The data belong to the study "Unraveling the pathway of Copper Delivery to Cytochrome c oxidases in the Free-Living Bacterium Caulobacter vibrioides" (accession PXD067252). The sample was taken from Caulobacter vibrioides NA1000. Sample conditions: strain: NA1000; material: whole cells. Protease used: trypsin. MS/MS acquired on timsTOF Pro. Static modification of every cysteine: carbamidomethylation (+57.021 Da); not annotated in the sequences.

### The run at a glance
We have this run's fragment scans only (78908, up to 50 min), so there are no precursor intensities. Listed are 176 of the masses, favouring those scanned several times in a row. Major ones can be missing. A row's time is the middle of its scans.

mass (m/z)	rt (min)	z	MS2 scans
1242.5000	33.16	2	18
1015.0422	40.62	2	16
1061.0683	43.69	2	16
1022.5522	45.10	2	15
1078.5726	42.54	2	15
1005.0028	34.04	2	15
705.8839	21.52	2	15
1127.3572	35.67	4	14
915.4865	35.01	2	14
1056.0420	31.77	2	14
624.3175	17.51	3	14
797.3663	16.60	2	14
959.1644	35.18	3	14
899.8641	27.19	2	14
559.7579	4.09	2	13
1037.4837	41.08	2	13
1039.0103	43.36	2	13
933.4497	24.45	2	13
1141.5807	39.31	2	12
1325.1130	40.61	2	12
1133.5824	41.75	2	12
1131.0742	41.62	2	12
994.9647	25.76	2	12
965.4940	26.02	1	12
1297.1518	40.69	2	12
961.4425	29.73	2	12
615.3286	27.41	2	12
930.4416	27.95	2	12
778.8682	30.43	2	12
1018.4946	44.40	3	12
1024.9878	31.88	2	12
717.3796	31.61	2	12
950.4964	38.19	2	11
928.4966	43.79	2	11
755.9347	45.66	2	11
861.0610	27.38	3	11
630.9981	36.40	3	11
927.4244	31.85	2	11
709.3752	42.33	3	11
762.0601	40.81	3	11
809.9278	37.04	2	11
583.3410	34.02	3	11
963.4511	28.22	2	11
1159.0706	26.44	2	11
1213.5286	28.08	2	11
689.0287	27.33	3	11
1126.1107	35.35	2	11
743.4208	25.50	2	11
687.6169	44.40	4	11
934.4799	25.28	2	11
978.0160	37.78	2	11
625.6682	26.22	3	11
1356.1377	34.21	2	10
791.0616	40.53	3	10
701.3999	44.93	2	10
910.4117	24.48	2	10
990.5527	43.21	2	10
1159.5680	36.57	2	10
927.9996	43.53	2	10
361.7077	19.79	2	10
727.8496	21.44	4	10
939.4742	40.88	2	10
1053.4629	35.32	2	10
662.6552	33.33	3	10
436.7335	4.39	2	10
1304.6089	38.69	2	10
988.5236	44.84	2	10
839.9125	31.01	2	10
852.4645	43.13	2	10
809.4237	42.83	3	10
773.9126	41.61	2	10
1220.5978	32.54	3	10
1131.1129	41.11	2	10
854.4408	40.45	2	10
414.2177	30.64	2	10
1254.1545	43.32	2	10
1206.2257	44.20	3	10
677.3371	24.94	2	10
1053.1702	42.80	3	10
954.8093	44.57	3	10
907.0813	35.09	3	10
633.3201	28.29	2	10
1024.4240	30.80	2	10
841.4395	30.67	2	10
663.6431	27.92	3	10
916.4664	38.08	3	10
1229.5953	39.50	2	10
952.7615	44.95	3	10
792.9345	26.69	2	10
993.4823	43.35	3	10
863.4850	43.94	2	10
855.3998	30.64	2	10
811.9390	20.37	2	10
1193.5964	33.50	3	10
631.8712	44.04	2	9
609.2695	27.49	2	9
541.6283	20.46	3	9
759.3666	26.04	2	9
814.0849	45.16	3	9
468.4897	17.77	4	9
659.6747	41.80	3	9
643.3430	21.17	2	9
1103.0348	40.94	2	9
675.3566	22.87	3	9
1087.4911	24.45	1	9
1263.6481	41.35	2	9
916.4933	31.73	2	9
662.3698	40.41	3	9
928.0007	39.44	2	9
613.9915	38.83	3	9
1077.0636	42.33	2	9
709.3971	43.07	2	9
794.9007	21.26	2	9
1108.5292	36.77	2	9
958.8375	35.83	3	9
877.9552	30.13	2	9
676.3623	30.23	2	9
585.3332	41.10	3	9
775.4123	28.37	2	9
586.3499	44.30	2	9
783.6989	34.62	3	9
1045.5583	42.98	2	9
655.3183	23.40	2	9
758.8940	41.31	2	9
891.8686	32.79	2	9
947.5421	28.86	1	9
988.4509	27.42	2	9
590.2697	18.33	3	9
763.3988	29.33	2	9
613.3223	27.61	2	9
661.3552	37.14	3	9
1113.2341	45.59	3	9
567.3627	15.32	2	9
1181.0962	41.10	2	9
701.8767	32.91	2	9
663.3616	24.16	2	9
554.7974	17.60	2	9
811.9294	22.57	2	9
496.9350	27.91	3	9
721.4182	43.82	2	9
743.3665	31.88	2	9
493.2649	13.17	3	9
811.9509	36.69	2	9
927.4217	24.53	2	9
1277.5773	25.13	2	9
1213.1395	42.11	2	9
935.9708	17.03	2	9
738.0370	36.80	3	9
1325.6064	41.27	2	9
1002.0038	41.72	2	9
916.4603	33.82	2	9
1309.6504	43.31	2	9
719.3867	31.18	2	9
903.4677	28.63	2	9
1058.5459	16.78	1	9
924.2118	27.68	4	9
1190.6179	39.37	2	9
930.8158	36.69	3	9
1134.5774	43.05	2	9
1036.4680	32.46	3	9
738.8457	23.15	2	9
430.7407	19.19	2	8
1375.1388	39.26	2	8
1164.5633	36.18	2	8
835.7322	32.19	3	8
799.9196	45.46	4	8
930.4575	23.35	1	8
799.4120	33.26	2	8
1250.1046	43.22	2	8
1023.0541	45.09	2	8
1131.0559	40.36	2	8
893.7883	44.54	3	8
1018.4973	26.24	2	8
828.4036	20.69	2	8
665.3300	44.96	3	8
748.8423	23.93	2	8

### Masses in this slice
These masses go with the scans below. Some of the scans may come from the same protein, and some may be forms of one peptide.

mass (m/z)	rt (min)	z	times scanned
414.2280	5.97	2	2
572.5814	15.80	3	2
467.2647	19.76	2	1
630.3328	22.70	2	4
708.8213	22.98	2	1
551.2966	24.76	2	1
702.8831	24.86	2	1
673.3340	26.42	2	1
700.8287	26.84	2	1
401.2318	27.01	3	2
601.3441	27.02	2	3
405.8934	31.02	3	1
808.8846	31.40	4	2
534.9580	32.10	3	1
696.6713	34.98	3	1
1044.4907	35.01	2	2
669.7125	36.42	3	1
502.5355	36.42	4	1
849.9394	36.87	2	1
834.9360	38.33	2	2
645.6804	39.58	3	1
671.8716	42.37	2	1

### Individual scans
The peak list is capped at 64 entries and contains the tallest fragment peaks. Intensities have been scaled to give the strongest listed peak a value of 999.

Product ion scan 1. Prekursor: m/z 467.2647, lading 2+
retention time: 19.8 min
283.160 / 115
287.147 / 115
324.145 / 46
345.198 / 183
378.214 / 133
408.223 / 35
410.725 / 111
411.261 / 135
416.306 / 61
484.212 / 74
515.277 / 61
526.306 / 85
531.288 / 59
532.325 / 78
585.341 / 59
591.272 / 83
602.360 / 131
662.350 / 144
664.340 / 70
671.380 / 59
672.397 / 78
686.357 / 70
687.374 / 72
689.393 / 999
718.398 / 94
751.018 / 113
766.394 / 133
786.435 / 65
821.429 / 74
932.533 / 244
Sequences that fit:
* LMSADKLR, probability 80%
* anything else, probability 20%
From: GDP-L-fucose synthase (fcl, A0A0H3C5H3), if the peptide is right
Annotation:
416.306,y3
602.360,y5
689.393,y6
345.198,y6++
410.725,y7++
585.341,y5-NH3
671.380,y6-H2O

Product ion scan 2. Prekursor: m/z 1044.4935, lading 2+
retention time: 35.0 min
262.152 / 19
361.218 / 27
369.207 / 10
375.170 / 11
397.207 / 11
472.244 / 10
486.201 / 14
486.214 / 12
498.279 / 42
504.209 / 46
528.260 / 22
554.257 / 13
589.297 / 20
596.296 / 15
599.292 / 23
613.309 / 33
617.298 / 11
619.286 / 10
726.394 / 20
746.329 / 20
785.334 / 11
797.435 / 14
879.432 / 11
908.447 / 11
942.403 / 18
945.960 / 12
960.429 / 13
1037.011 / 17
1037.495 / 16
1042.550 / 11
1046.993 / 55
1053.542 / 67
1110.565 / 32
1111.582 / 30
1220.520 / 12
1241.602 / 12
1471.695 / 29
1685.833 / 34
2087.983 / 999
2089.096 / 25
Sequences that fit:
* AMAETIETMGGQAALDHVSR, probability 99%
From: Lysophospholipid acyltransferase (CCNA_03647, A0A0H3CCR3)
Annotation:
262.152,y2
361.218,y3
498.279,y4
613.309,y5
726.394,y6
797.435,y7
1053.542,y10
1110.565,y11
1241.602,y12
1471.695,y14
1685.833,y16
504.209,b5
617.298,b6
746.329,b7
1220.520,b12
486.201,b5-H2O
599.292,b6-H2O
960.429,b9-H2O
2087.983,parent

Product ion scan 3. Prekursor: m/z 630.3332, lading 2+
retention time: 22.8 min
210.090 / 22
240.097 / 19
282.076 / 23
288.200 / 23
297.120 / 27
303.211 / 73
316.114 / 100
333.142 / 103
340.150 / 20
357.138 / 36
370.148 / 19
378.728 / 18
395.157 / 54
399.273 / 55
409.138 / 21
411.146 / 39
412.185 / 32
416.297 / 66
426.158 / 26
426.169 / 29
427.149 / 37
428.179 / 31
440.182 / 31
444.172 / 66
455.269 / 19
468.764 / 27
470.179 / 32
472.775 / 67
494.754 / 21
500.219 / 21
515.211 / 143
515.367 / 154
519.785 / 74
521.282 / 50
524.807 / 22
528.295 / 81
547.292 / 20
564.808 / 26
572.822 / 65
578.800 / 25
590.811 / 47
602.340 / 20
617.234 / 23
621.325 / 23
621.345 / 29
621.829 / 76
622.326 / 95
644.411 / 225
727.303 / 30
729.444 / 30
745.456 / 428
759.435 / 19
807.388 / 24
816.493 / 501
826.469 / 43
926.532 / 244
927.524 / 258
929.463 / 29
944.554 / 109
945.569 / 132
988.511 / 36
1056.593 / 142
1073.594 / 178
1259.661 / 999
Sequences that fit:
* DAEQATEVLKR, probability 99%
From: Lysophospholipid acyltransferase (CCNA_03647, A0A0H3CCR3)
Annotation:
303.211,y2
416.297,y3
515.367,y4
644.411,y5
745.456,y6
816.493,y7
944.554,y8
472.775,y8++
1073.594,y9
572.822,y10++
316.114,b3
444.172,b4
515.211,b5
399.273,y3-NH3
926.532,y8-H2O
927.524,y8-NH3
528.295,y9-H2O++
426.158,b4-H2O
427.149,b4-NH3
621.325,parent-H2O++
1259.661,parent

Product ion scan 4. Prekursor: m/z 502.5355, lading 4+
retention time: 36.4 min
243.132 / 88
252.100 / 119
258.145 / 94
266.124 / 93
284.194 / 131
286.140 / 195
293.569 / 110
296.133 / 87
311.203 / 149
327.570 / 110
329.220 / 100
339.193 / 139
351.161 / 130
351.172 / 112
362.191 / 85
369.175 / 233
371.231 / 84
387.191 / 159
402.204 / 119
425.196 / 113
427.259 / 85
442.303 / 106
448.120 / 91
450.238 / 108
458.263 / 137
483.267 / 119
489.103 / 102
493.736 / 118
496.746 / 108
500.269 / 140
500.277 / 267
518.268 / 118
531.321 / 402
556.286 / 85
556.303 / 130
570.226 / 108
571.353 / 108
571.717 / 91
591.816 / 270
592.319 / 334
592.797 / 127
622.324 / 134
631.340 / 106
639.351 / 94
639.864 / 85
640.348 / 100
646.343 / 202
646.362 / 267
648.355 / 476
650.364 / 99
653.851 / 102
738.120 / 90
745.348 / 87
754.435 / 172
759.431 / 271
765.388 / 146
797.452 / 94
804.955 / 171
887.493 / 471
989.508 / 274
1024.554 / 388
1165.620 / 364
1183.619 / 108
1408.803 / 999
Sequences that fit:
* IEGVTVILASHQLDEVKR, probability 99%
From: ABC-type multidrug transport system, ATPase component (CCNA_01335, A0A0H3C936)
Annotation:
531.321,y4
646.343,y5
759.431,y6
887.493,y7
1024.554,y8
556.303,y9++
591.816,y10++
648.355,y11++
1408.803,y12
754.435,y13++
804.955,y14++
243.132,b2
500.269,b5
639.351,y11-H2O++
258.145,internal GVT
286.140,internal EGV
296.133,internal ASH
592.319,y10++ isotope

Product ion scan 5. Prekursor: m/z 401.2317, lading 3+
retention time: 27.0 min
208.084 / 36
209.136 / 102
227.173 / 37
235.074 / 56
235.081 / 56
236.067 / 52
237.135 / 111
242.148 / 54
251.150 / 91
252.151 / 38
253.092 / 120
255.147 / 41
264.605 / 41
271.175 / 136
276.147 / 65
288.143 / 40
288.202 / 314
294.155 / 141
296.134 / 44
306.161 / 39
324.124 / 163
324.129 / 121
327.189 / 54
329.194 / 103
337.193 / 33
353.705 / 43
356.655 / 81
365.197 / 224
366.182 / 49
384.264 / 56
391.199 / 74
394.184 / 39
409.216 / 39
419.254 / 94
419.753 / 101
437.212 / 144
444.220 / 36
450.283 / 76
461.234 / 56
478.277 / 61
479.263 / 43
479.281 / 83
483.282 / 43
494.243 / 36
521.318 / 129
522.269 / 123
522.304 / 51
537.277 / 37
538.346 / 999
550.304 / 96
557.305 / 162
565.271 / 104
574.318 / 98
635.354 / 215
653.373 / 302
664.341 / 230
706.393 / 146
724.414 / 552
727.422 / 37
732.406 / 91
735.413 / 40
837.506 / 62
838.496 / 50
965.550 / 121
Sequences that fit:
* HVGALADHILR, probability 99%
From: Ribosomal silencing factor RsfS (rsfS, A0A0H3CCI2)
Annotation:
288.202,y2
538.346,y4
653.373,y5
327.189,y5++
724.414,y6
837.506,y7
419.254,y7++
965.550,y9
483.282,y9++
237.135,b2
294.155,b3
365.197,b4
478.277,b5
664.341,b7
271.175,y2-NH3
384.264,y3-NH3
521.318,y4-NH3
635.354,y5-H2O
706.393,y6-H2O
353.705,y6-H2O++
276.147,b3-H2O
209.136,a2
450.283,a5
242.148,internal GAL
251.150,internal HI
253.092,internal DH
324.129,internal ADH
437.212,internal LADH
479.263,internal DHIL
419.753,y7++ isotope

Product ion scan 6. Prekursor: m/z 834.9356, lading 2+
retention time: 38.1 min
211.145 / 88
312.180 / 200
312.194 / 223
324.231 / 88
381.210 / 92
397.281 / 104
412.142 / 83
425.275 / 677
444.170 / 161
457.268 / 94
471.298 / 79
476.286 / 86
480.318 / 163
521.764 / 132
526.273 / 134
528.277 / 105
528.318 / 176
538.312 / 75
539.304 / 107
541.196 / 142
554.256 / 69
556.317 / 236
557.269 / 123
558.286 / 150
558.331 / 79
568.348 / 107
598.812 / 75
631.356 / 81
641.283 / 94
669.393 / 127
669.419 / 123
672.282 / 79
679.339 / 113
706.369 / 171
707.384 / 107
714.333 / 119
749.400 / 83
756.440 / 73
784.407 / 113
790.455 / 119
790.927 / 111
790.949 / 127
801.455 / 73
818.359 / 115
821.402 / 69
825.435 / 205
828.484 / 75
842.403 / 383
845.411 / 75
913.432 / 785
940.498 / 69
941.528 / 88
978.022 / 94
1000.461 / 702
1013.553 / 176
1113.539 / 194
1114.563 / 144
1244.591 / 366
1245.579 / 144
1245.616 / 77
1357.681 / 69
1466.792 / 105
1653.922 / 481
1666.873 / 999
Sequences that fit:
* TPIIMLSANAMDVHR, probability 99%
From: Sensory/regulatory protein RpfC (CCNA_02752, A0A0H3CD08)
Annotation:
312.180,y2
526.273,y4
842.403,y7
913.432,y8
1000.461,y9
1113.539,y10
557.269,y10++
1244.591,y11
679.339,y12++
784.407,y14++
312.194,b3
425.275,b4
556.317,b5
669.393,b6
756.440,b7
941.528,b9
1357.681,b13
538.312,b5-H2O
397.281,a4
528.318,a5
211.145,internal PI
324.231,internal PII
471.298,internal IIML

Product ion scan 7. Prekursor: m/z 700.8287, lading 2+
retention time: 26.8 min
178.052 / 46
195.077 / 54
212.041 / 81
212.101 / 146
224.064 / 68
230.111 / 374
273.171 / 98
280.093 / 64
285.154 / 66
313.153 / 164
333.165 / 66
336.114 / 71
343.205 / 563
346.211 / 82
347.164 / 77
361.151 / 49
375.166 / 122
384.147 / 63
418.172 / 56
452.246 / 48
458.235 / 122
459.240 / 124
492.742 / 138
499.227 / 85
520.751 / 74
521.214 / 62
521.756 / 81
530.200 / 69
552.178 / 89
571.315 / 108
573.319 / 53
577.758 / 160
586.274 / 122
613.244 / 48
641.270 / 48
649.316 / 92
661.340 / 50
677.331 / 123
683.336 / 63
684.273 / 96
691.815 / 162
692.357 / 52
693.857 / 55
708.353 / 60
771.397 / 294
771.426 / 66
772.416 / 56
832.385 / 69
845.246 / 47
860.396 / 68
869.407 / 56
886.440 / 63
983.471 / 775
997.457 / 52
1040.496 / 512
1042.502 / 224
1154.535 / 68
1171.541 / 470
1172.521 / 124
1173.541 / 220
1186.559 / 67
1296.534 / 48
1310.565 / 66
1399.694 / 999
Sequences that fit:
* TQMGPDAEIDAPR, probability 99%
From: Sensory/regulatory protein RpfC (CCNA_02752, A0A0H3CD08)
Annotation:
343.205,y3
458.235,y4
571.315,y5
771.397,y7
983.471,y9
1040.496,y10
520.751,y10++
1171.541,y11
586.274,y11++
230.111,b2
361.151,b3
418.172,b4
683.336,y6-NH3
869.407,y8-NH3
577.758,y11-NH3++
212.101,b2-H2O
684.273,b7-NH3
691.815,parent-H2O++
641.270,internal PDAEID

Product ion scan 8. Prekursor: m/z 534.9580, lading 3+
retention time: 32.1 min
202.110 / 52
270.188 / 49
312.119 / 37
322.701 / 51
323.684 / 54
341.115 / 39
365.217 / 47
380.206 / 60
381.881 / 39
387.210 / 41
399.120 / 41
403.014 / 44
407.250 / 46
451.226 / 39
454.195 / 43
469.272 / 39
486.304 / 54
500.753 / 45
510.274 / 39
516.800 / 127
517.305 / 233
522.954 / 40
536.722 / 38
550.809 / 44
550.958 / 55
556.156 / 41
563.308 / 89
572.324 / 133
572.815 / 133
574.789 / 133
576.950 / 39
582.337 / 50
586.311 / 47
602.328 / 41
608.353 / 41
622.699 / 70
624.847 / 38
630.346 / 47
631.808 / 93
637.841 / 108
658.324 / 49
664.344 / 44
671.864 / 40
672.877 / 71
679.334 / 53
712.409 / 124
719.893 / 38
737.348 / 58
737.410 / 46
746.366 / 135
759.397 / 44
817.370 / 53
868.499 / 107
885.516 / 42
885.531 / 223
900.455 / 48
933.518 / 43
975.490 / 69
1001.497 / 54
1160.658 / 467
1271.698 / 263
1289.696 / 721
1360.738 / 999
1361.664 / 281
Sequences that fit:
* ELAEQFGVSRPTLR, probability 99%
From: GntR family transcriptional regulator (B7Z12_02685, A0A258DDB3)
Annotation:
486.304,y4
365.217,y6++
885.531,y8
516.800,y9++
1160.658,y10
1289.696,y11
1360.738,y12
737.410,y13++
658.324,b12++
469.272,y4-NH3
712.409,y6-NH3
868.499,y8-NH3
572.324,y10-NH3++
1271.698,y11-H2O
671.864,y12-H2O++

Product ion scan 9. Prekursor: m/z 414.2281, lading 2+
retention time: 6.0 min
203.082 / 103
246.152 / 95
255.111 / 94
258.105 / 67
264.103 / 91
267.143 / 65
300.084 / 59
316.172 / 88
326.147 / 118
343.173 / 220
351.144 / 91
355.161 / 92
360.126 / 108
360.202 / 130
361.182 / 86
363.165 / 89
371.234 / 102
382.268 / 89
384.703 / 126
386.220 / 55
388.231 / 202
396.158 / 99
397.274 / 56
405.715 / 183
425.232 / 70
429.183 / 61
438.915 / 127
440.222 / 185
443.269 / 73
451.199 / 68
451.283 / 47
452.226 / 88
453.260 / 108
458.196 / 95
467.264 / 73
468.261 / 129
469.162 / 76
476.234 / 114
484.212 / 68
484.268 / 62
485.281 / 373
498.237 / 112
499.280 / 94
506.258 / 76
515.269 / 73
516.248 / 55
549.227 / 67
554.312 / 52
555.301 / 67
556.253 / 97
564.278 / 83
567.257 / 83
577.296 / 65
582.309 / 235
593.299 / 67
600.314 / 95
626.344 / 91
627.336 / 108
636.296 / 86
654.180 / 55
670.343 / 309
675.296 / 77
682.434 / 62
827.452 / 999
Sequences that fit:
* ARDPAAAR, probability 98%
From: GntR family transcriptional regulator (B7Z12_02685, A0A258DDB3)
Annotation:
246.152,y2
388.231,y4
485.281,y5
600.314,y6
343.173,b3
440.222,b4
582.309,b6
468.261,y5-NH3
326.147,b3-NH3
564.278,b6-H2O
405.715,parent-NH3++
827.452,parent
355.161,internal DPAA

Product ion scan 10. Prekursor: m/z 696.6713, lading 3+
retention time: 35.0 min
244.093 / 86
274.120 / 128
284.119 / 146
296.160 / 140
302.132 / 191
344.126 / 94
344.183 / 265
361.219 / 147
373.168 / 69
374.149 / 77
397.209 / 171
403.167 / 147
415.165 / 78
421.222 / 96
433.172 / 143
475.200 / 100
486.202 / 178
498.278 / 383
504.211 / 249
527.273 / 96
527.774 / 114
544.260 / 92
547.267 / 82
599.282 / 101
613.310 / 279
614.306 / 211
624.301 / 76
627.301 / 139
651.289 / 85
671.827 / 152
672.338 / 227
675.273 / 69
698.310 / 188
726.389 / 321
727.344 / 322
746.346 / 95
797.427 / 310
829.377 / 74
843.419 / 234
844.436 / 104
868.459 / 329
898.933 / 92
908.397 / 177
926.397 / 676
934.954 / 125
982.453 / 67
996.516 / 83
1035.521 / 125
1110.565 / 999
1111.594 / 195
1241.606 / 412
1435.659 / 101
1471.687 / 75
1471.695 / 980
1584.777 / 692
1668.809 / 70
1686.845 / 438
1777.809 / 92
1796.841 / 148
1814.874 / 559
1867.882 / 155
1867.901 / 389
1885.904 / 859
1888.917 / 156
Same neutral mass as scan 2, in a different charge state and at about the same time. The peaks in common include that scan's y3, y4, y5, y6, y7, y11, y12 and y14.
Sequences that fit:
* AMAETIETMGGQAALDHVSR, probability 99%
From: Lysophospholipid acyltransferase (CCNA_03647, A0A0H3CCR3)
Annotation:
361.219,y3
498.278,y4
613.310,y5
726.389,y6
797.427,y7
868.459,y8
996.516,y9
527.273,y10++
1110.565,y11
1241.606,y12
671.827,y13++
1471.695,y14
1584.777,y15
843.419,y16++
1814.874,y17
1885.904,y18
274.120,b3
403.167,b4
504.211,b5
746.346,b7
1035.521,y10-H2O
547.267,y11-NH3++
727.344,y14-H2O++
1668.809,y16-NH3
1796.841,y17-H2O
898.933,y17-H2O++
1867.901,y18-H2O
934.954,y18-NH3++
486.202,b5-H2O
599.282,b6-H2O
829.377,b8-H2O
302.132,internal AET
344.183,internal ETI
374.149,internal MGGQ
433.172,internal MAET
527.774,y10++ isotope

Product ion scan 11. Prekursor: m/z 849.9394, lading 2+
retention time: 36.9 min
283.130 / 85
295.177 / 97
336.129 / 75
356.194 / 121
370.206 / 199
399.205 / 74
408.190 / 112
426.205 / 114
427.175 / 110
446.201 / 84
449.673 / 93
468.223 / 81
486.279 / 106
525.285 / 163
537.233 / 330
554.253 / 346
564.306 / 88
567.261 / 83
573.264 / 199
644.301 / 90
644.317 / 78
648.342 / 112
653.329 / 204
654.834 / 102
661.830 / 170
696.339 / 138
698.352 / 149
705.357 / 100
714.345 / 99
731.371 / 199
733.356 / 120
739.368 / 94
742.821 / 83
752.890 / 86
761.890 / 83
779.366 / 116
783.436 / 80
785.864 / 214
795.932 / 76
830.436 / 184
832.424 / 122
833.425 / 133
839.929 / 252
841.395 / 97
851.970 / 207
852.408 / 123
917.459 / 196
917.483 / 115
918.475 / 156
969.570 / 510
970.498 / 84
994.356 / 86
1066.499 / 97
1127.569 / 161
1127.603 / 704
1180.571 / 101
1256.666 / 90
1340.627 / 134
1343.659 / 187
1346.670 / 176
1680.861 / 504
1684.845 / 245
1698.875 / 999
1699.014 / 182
Sequences that fit:
* QNLSEPLSVEQLADR, probability 90%
From: AraC-family transcriptional regulator (CCNA_03054, A0A0H3CC52)
Annotation:
731.371,y6
830.436,y7
917.459,y8
1127.603,y10
564.306,y10++
1256.666,y11
1343.659,y12
356.194,b3
714.345,y6-NH3
426.205,b4-NH3
554.253,b5-H2O
852.408,b8-NH3
1698.875,parent

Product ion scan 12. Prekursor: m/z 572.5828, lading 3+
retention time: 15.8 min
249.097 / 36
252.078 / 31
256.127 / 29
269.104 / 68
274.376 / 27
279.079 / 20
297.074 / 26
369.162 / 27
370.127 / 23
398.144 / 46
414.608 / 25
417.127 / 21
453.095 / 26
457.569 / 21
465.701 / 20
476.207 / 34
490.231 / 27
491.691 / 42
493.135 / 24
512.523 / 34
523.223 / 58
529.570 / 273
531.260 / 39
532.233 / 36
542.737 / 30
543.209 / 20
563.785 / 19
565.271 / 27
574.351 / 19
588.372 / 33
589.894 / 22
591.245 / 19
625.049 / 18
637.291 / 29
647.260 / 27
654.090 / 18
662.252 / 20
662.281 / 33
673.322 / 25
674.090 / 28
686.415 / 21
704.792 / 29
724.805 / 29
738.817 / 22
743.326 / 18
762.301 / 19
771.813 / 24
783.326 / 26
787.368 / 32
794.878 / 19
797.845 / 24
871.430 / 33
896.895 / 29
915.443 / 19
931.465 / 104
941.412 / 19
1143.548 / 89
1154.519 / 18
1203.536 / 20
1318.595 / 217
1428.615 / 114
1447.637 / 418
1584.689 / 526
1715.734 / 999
Sequences that fit:
* MHEEEEIRGEDADR, probability 90%
From: GntR family transcriptional regulator (B7Z12_02685, A0A258DDB3)
Annotation:
476.207,y4
662.281,y6
931.465,y8
1318.595,y11
1447.637,y12
1584.689,y13
269.104,b2
398.144,b3
704.792,b12-H2O++
762.301,b13-H2O++
1715.734,parent

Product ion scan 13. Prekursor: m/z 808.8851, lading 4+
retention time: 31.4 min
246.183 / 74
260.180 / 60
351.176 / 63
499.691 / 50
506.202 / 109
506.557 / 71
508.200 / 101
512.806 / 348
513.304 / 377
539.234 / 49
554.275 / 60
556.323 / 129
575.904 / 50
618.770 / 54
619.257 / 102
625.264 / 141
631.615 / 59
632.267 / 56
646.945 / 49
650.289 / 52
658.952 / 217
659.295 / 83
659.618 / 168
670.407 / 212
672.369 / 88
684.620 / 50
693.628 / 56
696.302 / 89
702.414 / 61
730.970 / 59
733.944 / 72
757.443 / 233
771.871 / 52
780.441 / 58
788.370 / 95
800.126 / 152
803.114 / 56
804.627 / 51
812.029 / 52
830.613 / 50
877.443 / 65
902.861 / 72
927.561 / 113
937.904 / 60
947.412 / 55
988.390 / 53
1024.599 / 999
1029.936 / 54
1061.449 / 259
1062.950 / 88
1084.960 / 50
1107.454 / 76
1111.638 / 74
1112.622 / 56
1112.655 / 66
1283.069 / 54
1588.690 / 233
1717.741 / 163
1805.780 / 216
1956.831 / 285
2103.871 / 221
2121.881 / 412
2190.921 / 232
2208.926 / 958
Sequences that fit:
* M(+15.99)RSDPAHSAHEGPAGAESSTESPGLSPVLDVK, probability 90%
From: Ribosomal silencing factor RsfS (rsfS, A0A0H3CCI2)
Annotation:
246.183,y2
670.407,y6
757.443,y7
927.561,y9
1024.599,y10
512.806,y10++
1111.638,y11
556.323,y11++
877.443,y27+++
506.202,b4
506.557,b15+++
1588.690,b16
1717.741,b17
2121.881,b21
1061.449,b21++
2208.926,b22
937.904,b19-NH3++
2103.871,b21-H2O
2190.921,b22-H2O
804.627,parent-NH3++++
513.304,y10++ isotope

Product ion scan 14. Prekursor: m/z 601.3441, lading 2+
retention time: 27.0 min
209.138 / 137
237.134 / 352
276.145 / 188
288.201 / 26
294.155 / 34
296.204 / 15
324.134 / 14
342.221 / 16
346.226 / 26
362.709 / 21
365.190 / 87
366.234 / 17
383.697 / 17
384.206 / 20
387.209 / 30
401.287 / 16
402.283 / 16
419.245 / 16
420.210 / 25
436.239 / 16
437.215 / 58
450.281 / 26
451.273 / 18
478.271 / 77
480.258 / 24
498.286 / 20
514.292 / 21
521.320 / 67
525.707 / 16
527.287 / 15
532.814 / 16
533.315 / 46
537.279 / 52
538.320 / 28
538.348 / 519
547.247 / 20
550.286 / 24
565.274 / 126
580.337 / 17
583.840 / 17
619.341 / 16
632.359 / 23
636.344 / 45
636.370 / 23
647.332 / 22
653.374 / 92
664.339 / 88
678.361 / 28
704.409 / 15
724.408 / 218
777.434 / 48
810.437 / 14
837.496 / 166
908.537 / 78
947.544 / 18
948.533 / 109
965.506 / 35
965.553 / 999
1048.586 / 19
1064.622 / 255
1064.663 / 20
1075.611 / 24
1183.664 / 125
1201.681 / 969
The same neutral mass as scan 5, in a different charge state and at about the same time. Recurring here: that scan's b7, y2, y4, y5, y6, y7, y7++ and y9.
Sequences that fit:
* HVGALADHILR, probability 99%
From: Ribosomal silencing factor RsfS (rsfS, A0A0H3CCI2)
Annotation:
288.201,y2
401.287,y3
538.348,y4
653.374,y5
724.408,y6
362.709,y6++
837.496,y7
419.245,y7++
908.537,y8
965.553,y9
1064.622,y10
532.814,y10++
237.134,b2
294.155,b3
365.190,b4
478.271,b5
664.339,b7
514.292,b10++
521.320,y4-NH3
636.344,y5-NH3
947.544,y9-H2O
948.533,y9-NH3
276.145,b3-H2O
209.138,a2
450.281,a5
1201.681,parent
437.215,internal LADH

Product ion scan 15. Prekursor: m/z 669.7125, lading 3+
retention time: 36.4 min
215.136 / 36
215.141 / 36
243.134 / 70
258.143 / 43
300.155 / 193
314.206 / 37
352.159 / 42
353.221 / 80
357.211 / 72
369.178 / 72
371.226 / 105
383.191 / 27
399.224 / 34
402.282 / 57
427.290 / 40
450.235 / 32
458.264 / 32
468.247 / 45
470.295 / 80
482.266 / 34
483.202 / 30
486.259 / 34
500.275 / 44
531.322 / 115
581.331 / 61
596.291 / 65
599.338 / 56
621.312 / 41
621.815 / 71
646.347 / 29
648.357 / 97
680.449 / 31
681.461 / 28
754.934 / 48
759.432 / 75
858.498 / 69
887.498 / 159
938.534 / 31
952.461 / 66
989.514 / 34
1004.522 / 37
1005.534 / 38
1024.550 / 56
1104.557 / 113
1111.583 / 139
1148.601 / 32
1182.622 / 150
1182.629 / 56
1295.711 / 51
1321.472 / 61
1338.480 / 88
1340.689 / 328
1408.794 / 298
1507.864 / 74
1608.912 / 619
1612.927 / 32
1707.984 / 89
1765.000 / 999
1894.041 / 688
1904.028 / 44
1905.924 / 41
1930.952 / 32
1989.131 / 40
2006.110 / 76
The same neutral mass as scan 4, at another charge and at about the same time. Recurring here: scan 4's b5, y4, y5, y6, y7, y8, y11++ and y12.
Sequences that fit:
* IEGVTVILASHQLDEVKR, probability 99%
From: ABC-type multidrug transport system, ATPase component (CCNA_01335, A0A0H3C936)
Annotation:
402.282,y3
531.322,y4
646.347,y5
759.432,y6
887.498,y7
1024.550,y8
1111.583,y9
1182.622,y10
1295.711,y11
648.357,y11++
1408.794,y12
1507.864,y13
1608.912,y14
1707.984,y15
1765.000,y16
1894.041,y17
243.134,b2
300.155,b3
399.224,b4
500.275,b5
599.338,b6
938.534,y17-H2O++
482.266,b5-H2O
581.331,b6-H2O
215.141,a2
371.226,a4
258.143,internal GVT
314.206,internal TVI
357.211,internal EVK
427.290,internal TVIL

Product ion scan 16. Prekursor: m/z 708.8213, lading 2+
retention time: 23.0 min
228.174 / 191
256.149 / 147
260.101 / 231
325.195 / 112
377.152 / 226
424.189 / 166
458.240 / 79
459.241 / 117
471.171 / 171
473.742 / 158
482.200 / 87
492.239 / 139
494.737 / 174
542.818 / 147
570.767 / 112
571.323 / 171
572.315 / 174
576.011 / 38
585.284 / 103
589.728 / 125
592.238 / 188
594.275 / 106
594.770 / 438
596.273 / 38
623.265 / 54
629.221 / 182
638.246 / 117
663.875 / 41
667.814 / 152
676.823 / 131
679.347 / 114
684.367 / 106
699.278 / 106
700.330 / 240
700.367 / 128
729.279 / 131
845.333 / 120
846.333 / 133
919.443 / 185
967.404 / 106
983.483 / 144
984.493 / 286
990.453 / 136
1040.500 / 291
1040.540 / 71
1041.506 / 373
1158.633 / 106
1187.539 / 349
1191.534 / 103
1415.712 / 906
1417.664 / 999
Relative to scan 7, the neutral mass is about 15.99 Da heavier. The peaks in common include scan 7's y4, y5, y9 and y10. Moved by the same mass, divided by the ion's charge: that scan's y11 to 1187.539, y11++ to 594.275.
Sequences that fit:
* TQM(+15.99)GPDAEIDAPR, probability 99%
From: Sensory/regulatory protein RpfC (CCNA_02752, A0A0H3CD08)
Annotation:
458.240,y4
571.323,y5
700.367,y6
983.483,y9
492.239,y9++
1040.500,y10
1187.539,y11
594.275,y11++
377.152,b3
846.333,b8
629.221,b6-NH3
699.278,b7-H2O
1041.506,y10 isotope

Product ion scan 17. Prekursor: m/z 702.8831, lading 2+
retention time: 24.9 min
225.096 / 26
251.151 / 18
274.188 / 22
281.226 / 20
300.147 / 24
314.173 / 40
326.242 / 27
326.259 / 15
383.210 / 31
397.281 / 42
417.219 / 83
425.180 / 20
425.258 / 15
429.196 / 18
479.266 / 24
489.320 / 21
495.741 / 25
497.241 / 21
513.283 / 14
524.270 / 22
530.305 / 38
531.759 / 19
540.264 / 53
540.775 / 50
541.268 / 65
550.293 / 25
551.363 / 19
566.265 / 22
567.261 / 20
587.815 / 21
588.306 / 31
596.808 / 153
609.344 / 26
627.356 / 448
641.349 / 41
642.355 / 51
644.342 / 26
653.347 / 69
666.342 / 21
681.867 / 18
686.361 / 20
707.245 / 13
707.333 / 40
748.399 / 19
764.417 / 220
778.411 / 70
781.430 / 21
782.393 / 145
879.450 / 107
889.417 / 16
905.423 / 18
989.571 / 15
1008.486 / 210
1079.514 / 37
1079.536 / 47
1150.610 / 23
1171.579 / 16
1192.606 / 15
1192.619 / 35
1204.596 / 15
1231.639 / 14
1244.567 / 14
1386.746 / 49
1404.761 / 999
Sequences that fit:
* VLLAEDHPINQR, probability 99%
From: Sensory/regulatory protein RpfC (CCNA_02752, A0A0H3CD08)
Annotation:
417.219,y3
530.305,y4
627.356,y5
764.417,y6
879.450,y7
1008.486,y8
1079.514,y9
540.264,y9++
1192.606,y10
596.808,y10++
653.347,y11++
326.242,b3
397.281,b4
641.349,b6
778.411,b7
513.283,y4-NH3
495.741,y8-H2O++
644.342,y11-H2O++
1404.761,parent
314.173,internal LAE
429.196,internal LAED

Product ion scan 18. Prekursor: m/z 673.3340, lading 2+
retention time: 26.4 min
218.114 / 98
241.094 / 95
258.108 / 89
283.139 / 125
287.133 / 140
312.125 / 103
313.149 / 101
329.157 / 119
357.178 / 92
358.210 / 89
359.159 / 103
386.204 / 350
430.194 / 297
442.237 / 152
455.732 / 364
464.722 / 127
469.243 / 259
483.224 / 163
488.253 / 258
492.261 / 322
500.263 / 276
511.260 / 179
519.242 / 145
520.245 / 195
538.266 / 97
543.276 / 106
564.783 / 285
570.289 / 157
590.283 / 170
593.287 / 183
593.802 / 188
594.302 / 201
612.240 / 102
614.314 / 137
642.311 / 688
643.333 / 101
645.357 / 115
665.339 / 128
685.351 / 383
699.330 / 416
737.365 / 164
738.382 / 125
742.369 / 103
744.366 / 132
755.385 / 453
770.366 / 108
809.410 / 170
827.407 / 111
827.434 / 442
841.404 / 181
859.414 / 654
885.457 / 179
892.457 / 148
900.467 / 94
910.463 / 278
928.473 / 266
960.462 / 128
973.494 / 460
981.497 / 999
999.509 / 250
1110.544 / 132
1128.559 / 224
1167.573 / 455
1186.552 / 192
Sequences that fit:
* SLGQTPTAATAEGAA, probability 99%
From: ABC-type multidrug transport system, ATPase component (CCNA_01335, A0A0H3C936)
Annotation:
218.114,y3
519.242,y6
590.283,y7
859.414,y10
960.462,y11
386.204,b4
685.351,b7
827.434,b9
928.473,b10
999.509,b11
1128.559,b12
744.366,y9-H2O
841.404,y10-H2O
469.243,b5-H2O
738.382,b8-H2O
809.410,b9-H2O
910.463,b10-H2O
981.497,b11-H2O
1110.544,b12-H2O
1167.573,b13-H2O
358.210,a4
258.108,internal AEG
287.133,internal GQT
359.159,internal TAEG

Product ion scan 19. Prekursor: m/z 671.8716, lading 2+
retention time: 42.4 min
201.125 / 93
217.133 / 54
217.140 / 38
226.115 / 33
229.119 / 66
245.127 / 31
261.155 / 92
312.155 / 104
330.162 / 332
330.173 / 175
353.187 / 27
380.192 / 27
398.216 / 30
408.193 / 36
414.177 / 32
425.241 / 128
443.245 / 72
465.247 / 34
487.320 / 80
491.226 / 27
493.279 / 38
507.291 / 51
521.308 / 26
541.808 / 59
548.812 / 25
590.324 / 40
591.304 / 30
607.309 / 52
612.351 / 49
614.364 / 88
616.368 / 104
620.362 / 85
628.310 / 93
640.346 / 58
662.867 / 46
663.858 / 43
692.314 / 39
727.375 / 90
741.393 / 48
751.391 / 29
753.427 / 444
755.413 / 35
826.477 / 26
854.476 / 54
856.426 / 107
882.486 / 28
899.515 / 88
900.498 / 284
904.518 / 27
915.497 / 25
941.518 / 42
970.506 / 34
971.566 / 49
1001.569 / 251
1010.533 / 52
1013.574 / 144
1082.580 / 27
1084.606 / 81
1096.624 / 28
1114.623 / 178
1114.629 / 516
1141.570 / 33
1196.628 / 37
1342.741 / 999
Sequences that fit:
* DITLFHELLNK, probability 99%
From: Lysophospholipid acyltransferase (CCNA_03647, A0A0H3CCR3)
Annotation:
261.155,y2
487.320,y4
616.368,y5
753.427,y6
900.498,y7
1013.574,y8
507.291,y8++
1114.623,y9
614.364,y10++
229.119,b2
330.162,b3
443.245,b4
590.324,b5
727.375,b6
856.426,b7
1082.580,b9
541.808,b9++
1196.628,b10
882.486,y7-H2O
1096.624,y9-H2O
548.812,y9-H2O++
312.155,b3-H2O
425.241,b4-H2O
201.125,a2
662.867,parent-H2O++
1342.741,parent
380.192,internal HEL
398.216,internal LFH
414.177,internal FHE
493.279,internal HELL

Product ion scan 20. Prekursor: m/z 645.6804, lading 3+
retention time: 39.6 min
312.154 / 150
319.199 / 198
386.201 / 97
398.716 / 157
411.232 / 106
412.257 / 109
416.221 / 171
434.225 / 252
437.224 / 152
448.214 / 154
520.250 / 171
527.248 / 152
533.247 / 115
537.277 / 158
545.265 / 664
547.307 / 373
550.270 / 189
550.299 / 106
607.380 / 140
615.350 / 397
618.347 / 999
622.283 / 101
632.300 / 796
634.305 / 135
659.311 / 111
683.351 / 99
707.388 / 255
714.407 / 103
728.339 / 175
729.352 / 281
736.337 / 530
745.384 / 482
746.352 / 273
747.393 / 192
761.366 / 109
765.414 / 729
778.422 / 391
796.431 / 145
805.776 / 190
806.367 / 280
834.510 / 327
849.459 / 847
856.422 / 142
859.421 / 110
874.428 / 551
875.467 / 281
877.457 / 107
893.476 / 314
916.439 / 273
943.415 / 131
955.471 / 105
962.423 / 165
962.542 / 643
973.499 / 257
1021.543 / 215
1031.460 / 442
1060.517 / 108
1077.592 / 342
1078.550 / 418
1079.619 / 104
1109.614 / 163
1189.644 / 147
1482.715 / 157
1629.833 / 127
Sequences that fit:
* TLAHNGLAALVELSPDTGR, probability 99%
From: Ribosomal large subunit pseudouridine synthase C (CCNA_01343, A0A0H3C7P0)
Annotation:
448.214,y4
545.265,y5
632.300,y6
745.384,y7
874.428,y8
973.499,y9
537.277,b5
707.388,b7
778.422,b8
849.459,b9
962.542,b10
856.422,y8-H2O
520.250,b5-NH3
Apparently also in the isolation window: LNIASCSLGGAQFALDTAK (3+, m/z 646.33): y3 319.199, b4 412.257, y4 434.225, y5 547.307, y6 618.347, b7 746.352, y7 765.414, y8 893.476, y11 1078.550

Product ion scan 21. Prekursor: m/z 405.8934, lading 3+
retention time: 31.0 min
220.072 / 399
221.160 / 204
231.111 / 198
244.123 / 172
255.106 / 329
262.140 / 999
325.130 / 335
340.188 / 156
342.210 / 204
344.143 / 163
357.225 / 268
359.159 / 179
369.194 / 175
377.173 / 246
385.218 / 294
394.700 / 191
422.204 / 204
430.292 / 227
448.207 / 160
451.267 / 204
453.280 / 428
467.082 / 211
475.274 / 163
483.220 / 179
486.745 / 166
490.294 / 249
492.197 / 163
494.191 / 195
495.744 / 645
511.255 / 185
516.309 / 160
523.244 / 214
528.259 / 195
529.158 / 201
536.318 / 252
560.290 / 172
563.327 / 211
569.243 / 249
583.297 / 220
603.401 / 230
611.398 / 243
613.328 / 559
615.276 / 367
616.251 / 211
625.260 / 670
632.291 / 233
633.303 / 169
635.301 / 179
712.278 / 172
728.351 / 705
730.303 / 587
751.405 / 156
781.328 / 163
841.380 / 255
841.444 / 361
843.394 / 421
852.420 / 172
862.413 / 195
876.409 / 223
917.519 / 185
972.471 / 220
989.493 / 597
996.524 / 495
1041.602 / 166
Sequences that fit:
* LILDRLDDDK, probability 99%
From: Ribosomal silencing factor RsfS (rsfS, A0A0H3CCI2)
Annotation:
262.140,y2
377.173,y3
492.197,y4
876.409,y7
989.493,y8
611.398,b5
359.159,y3-H2O
972.471,y8-NH3
486.745,y8-NH3++

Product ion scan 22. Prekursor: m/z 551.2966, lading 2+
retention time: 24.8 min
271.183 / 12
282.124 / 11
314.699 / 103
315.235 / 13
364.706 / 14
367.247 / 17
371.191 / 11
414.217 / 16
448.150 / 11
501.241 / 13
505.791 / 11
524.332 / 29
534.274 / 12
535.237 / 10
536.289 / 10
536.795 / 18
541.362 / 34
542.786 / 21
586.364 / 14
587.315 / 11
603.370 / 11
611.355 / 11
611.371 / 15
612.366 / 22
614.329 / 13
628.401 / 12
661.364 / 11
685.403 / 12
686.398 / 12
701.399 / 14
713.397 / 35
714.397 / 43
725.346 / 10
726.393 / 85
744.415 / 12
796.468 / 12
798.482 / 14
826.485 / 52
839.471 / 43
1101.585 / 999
Sequences that fit:
* GGMIDSPLRR, probability 60%
* anything else, probability 40%
From: Ribosomal large subunit pseudouridine synthase C (CCNA_01343, A0A0H3C7P0), if the peptide is right
Annotation:
541.362,y4
628.401,y5
314.699,y5++
524.332,y4-NH3
611.355,y5-NH3
726.393,y6-NH3
839.471,y7-NH3
542.786,parent-NH3++
1101.585,parent

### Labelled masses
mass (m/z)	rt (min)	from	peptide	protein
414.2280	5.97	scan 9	ARDPAAAR	GntR family transcriptional regulator (A0A258DDB3)
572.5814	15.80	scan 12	MHEEEEIRGEDADR	GntR family transcriptional regulator (A0A258DDB3)
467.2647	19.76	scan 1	LMSADKLR (uncertain)	fcl, if the peptide is right
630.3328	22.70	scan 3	DAEQATEVLKR	Lysophospholipid acyltransferase (A0A0H3CCR3)
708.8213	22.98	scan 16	TQM(+15.99)GPDAEIDAPR	Sensory/regulatory protein RpfC (A0A0H3CD08)
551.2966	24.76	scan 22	GGMIDSPLRR (uncertain)	Ribosomal large subunit pseudouridine synthase C (A0A0H3C7P0), if the peptide is right
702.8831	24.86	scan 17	VLLAEDHPINQR	Sensory/regulatory protein RpfC (A0A0H3CD08)
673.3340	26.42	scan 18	SLGQTPTAATAEGAA	ABC-type multidrug transport system, ATPase component (A0A0H3C936)
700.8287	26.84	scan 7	TQMGPDAEIDAPR	Sensory/regulatory protein RpfC (A0A0H3CD08)
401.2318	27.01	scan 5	HVGALADHILR	rsfS
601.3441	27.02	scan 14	HVGALADHILR	rsfS
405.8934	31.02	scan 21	LILDRLDDDK	rsfS
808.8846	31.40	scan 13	M(+15.99)RSDPAHSAHEGPAGAESSTESPGLSPVLDVK	rsfS
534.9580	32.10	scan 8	ELAEQFGVSRPTLR	GntR family transcriptional regulator (A0A258DDB3)
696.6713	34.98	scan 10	AMAETIETMGGQAALDHVSR	Lysophospholipid acyltransferase (A0A0H3CCR3)
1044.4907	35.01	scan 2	AMAETIETMGGQAALDHVSR	Lysophospholipid acyltransferase (A0A0H3CCR3)
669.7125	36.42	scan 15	IEGVTVILASHQLDEVKR	ABC-type multidrug transport system, ATPase component (A0A0H3C936)
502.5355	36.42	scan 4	IEGVTVILASHQLDEVKR	ABC-type multidrug transport system, ATPase component (A0A0H3C936)
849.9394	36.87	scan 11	QNLSEPLSVEQLADR	AraC-family transcriptional regulator (A0A0H3CC52)
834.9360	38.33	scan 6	TPIIMLSANAMDVHR	Sensory/regulatory protein RpfC (A0A0H3CD08)
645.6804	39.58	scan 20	TLAHNGLAALVELSPDTGR	Ribosomal large subunit pseudouridine synthase C (A0A0H3C7P0)
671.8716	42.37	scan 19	DITLFHELLNK	Lysophospholipid acyltransferase (A0A0H3CCR3)

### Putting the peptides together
- Scans 2, 3, 10 and 19: 3 peptides of Lysophospholipid acyltransferase (CCNA_03647, A0A0H3CCR3). These scans cover residues 56-75, 235-245 and 266-276 of its 291 residues.
- Scans 4, 15 and 18: 2 peptides of ABC-type multidrug transport system, ATPase component (CCNA_01335, A0A0H3C936). These scans cover residues 178-195 and 291-305 of its 305 residues.
- Scans 5, 13, 14 and 21: 3 peptides of Ribosomal silencing factor RsfS (rsfS, A0A0H3CCI2). These scans cover residues 1-32, 37-46 and 75-85 of its 143 residues.
- Scans 6, 7, 16 and 17: 3 peptides of Sensory/regulatory protein RpfC (CCNA_02752, A0A0H3CD08). These scans cover residues 550-562, 572-583 and 645-659 of its 690 residues.
- Scans 8, 9 and 12: 3 peptides of GntR family transcriptional regulator (B7Z12_02685, A0A258DDB3). These scans cover residues 35-48, 126-139 and 199-206 of its 249 residues.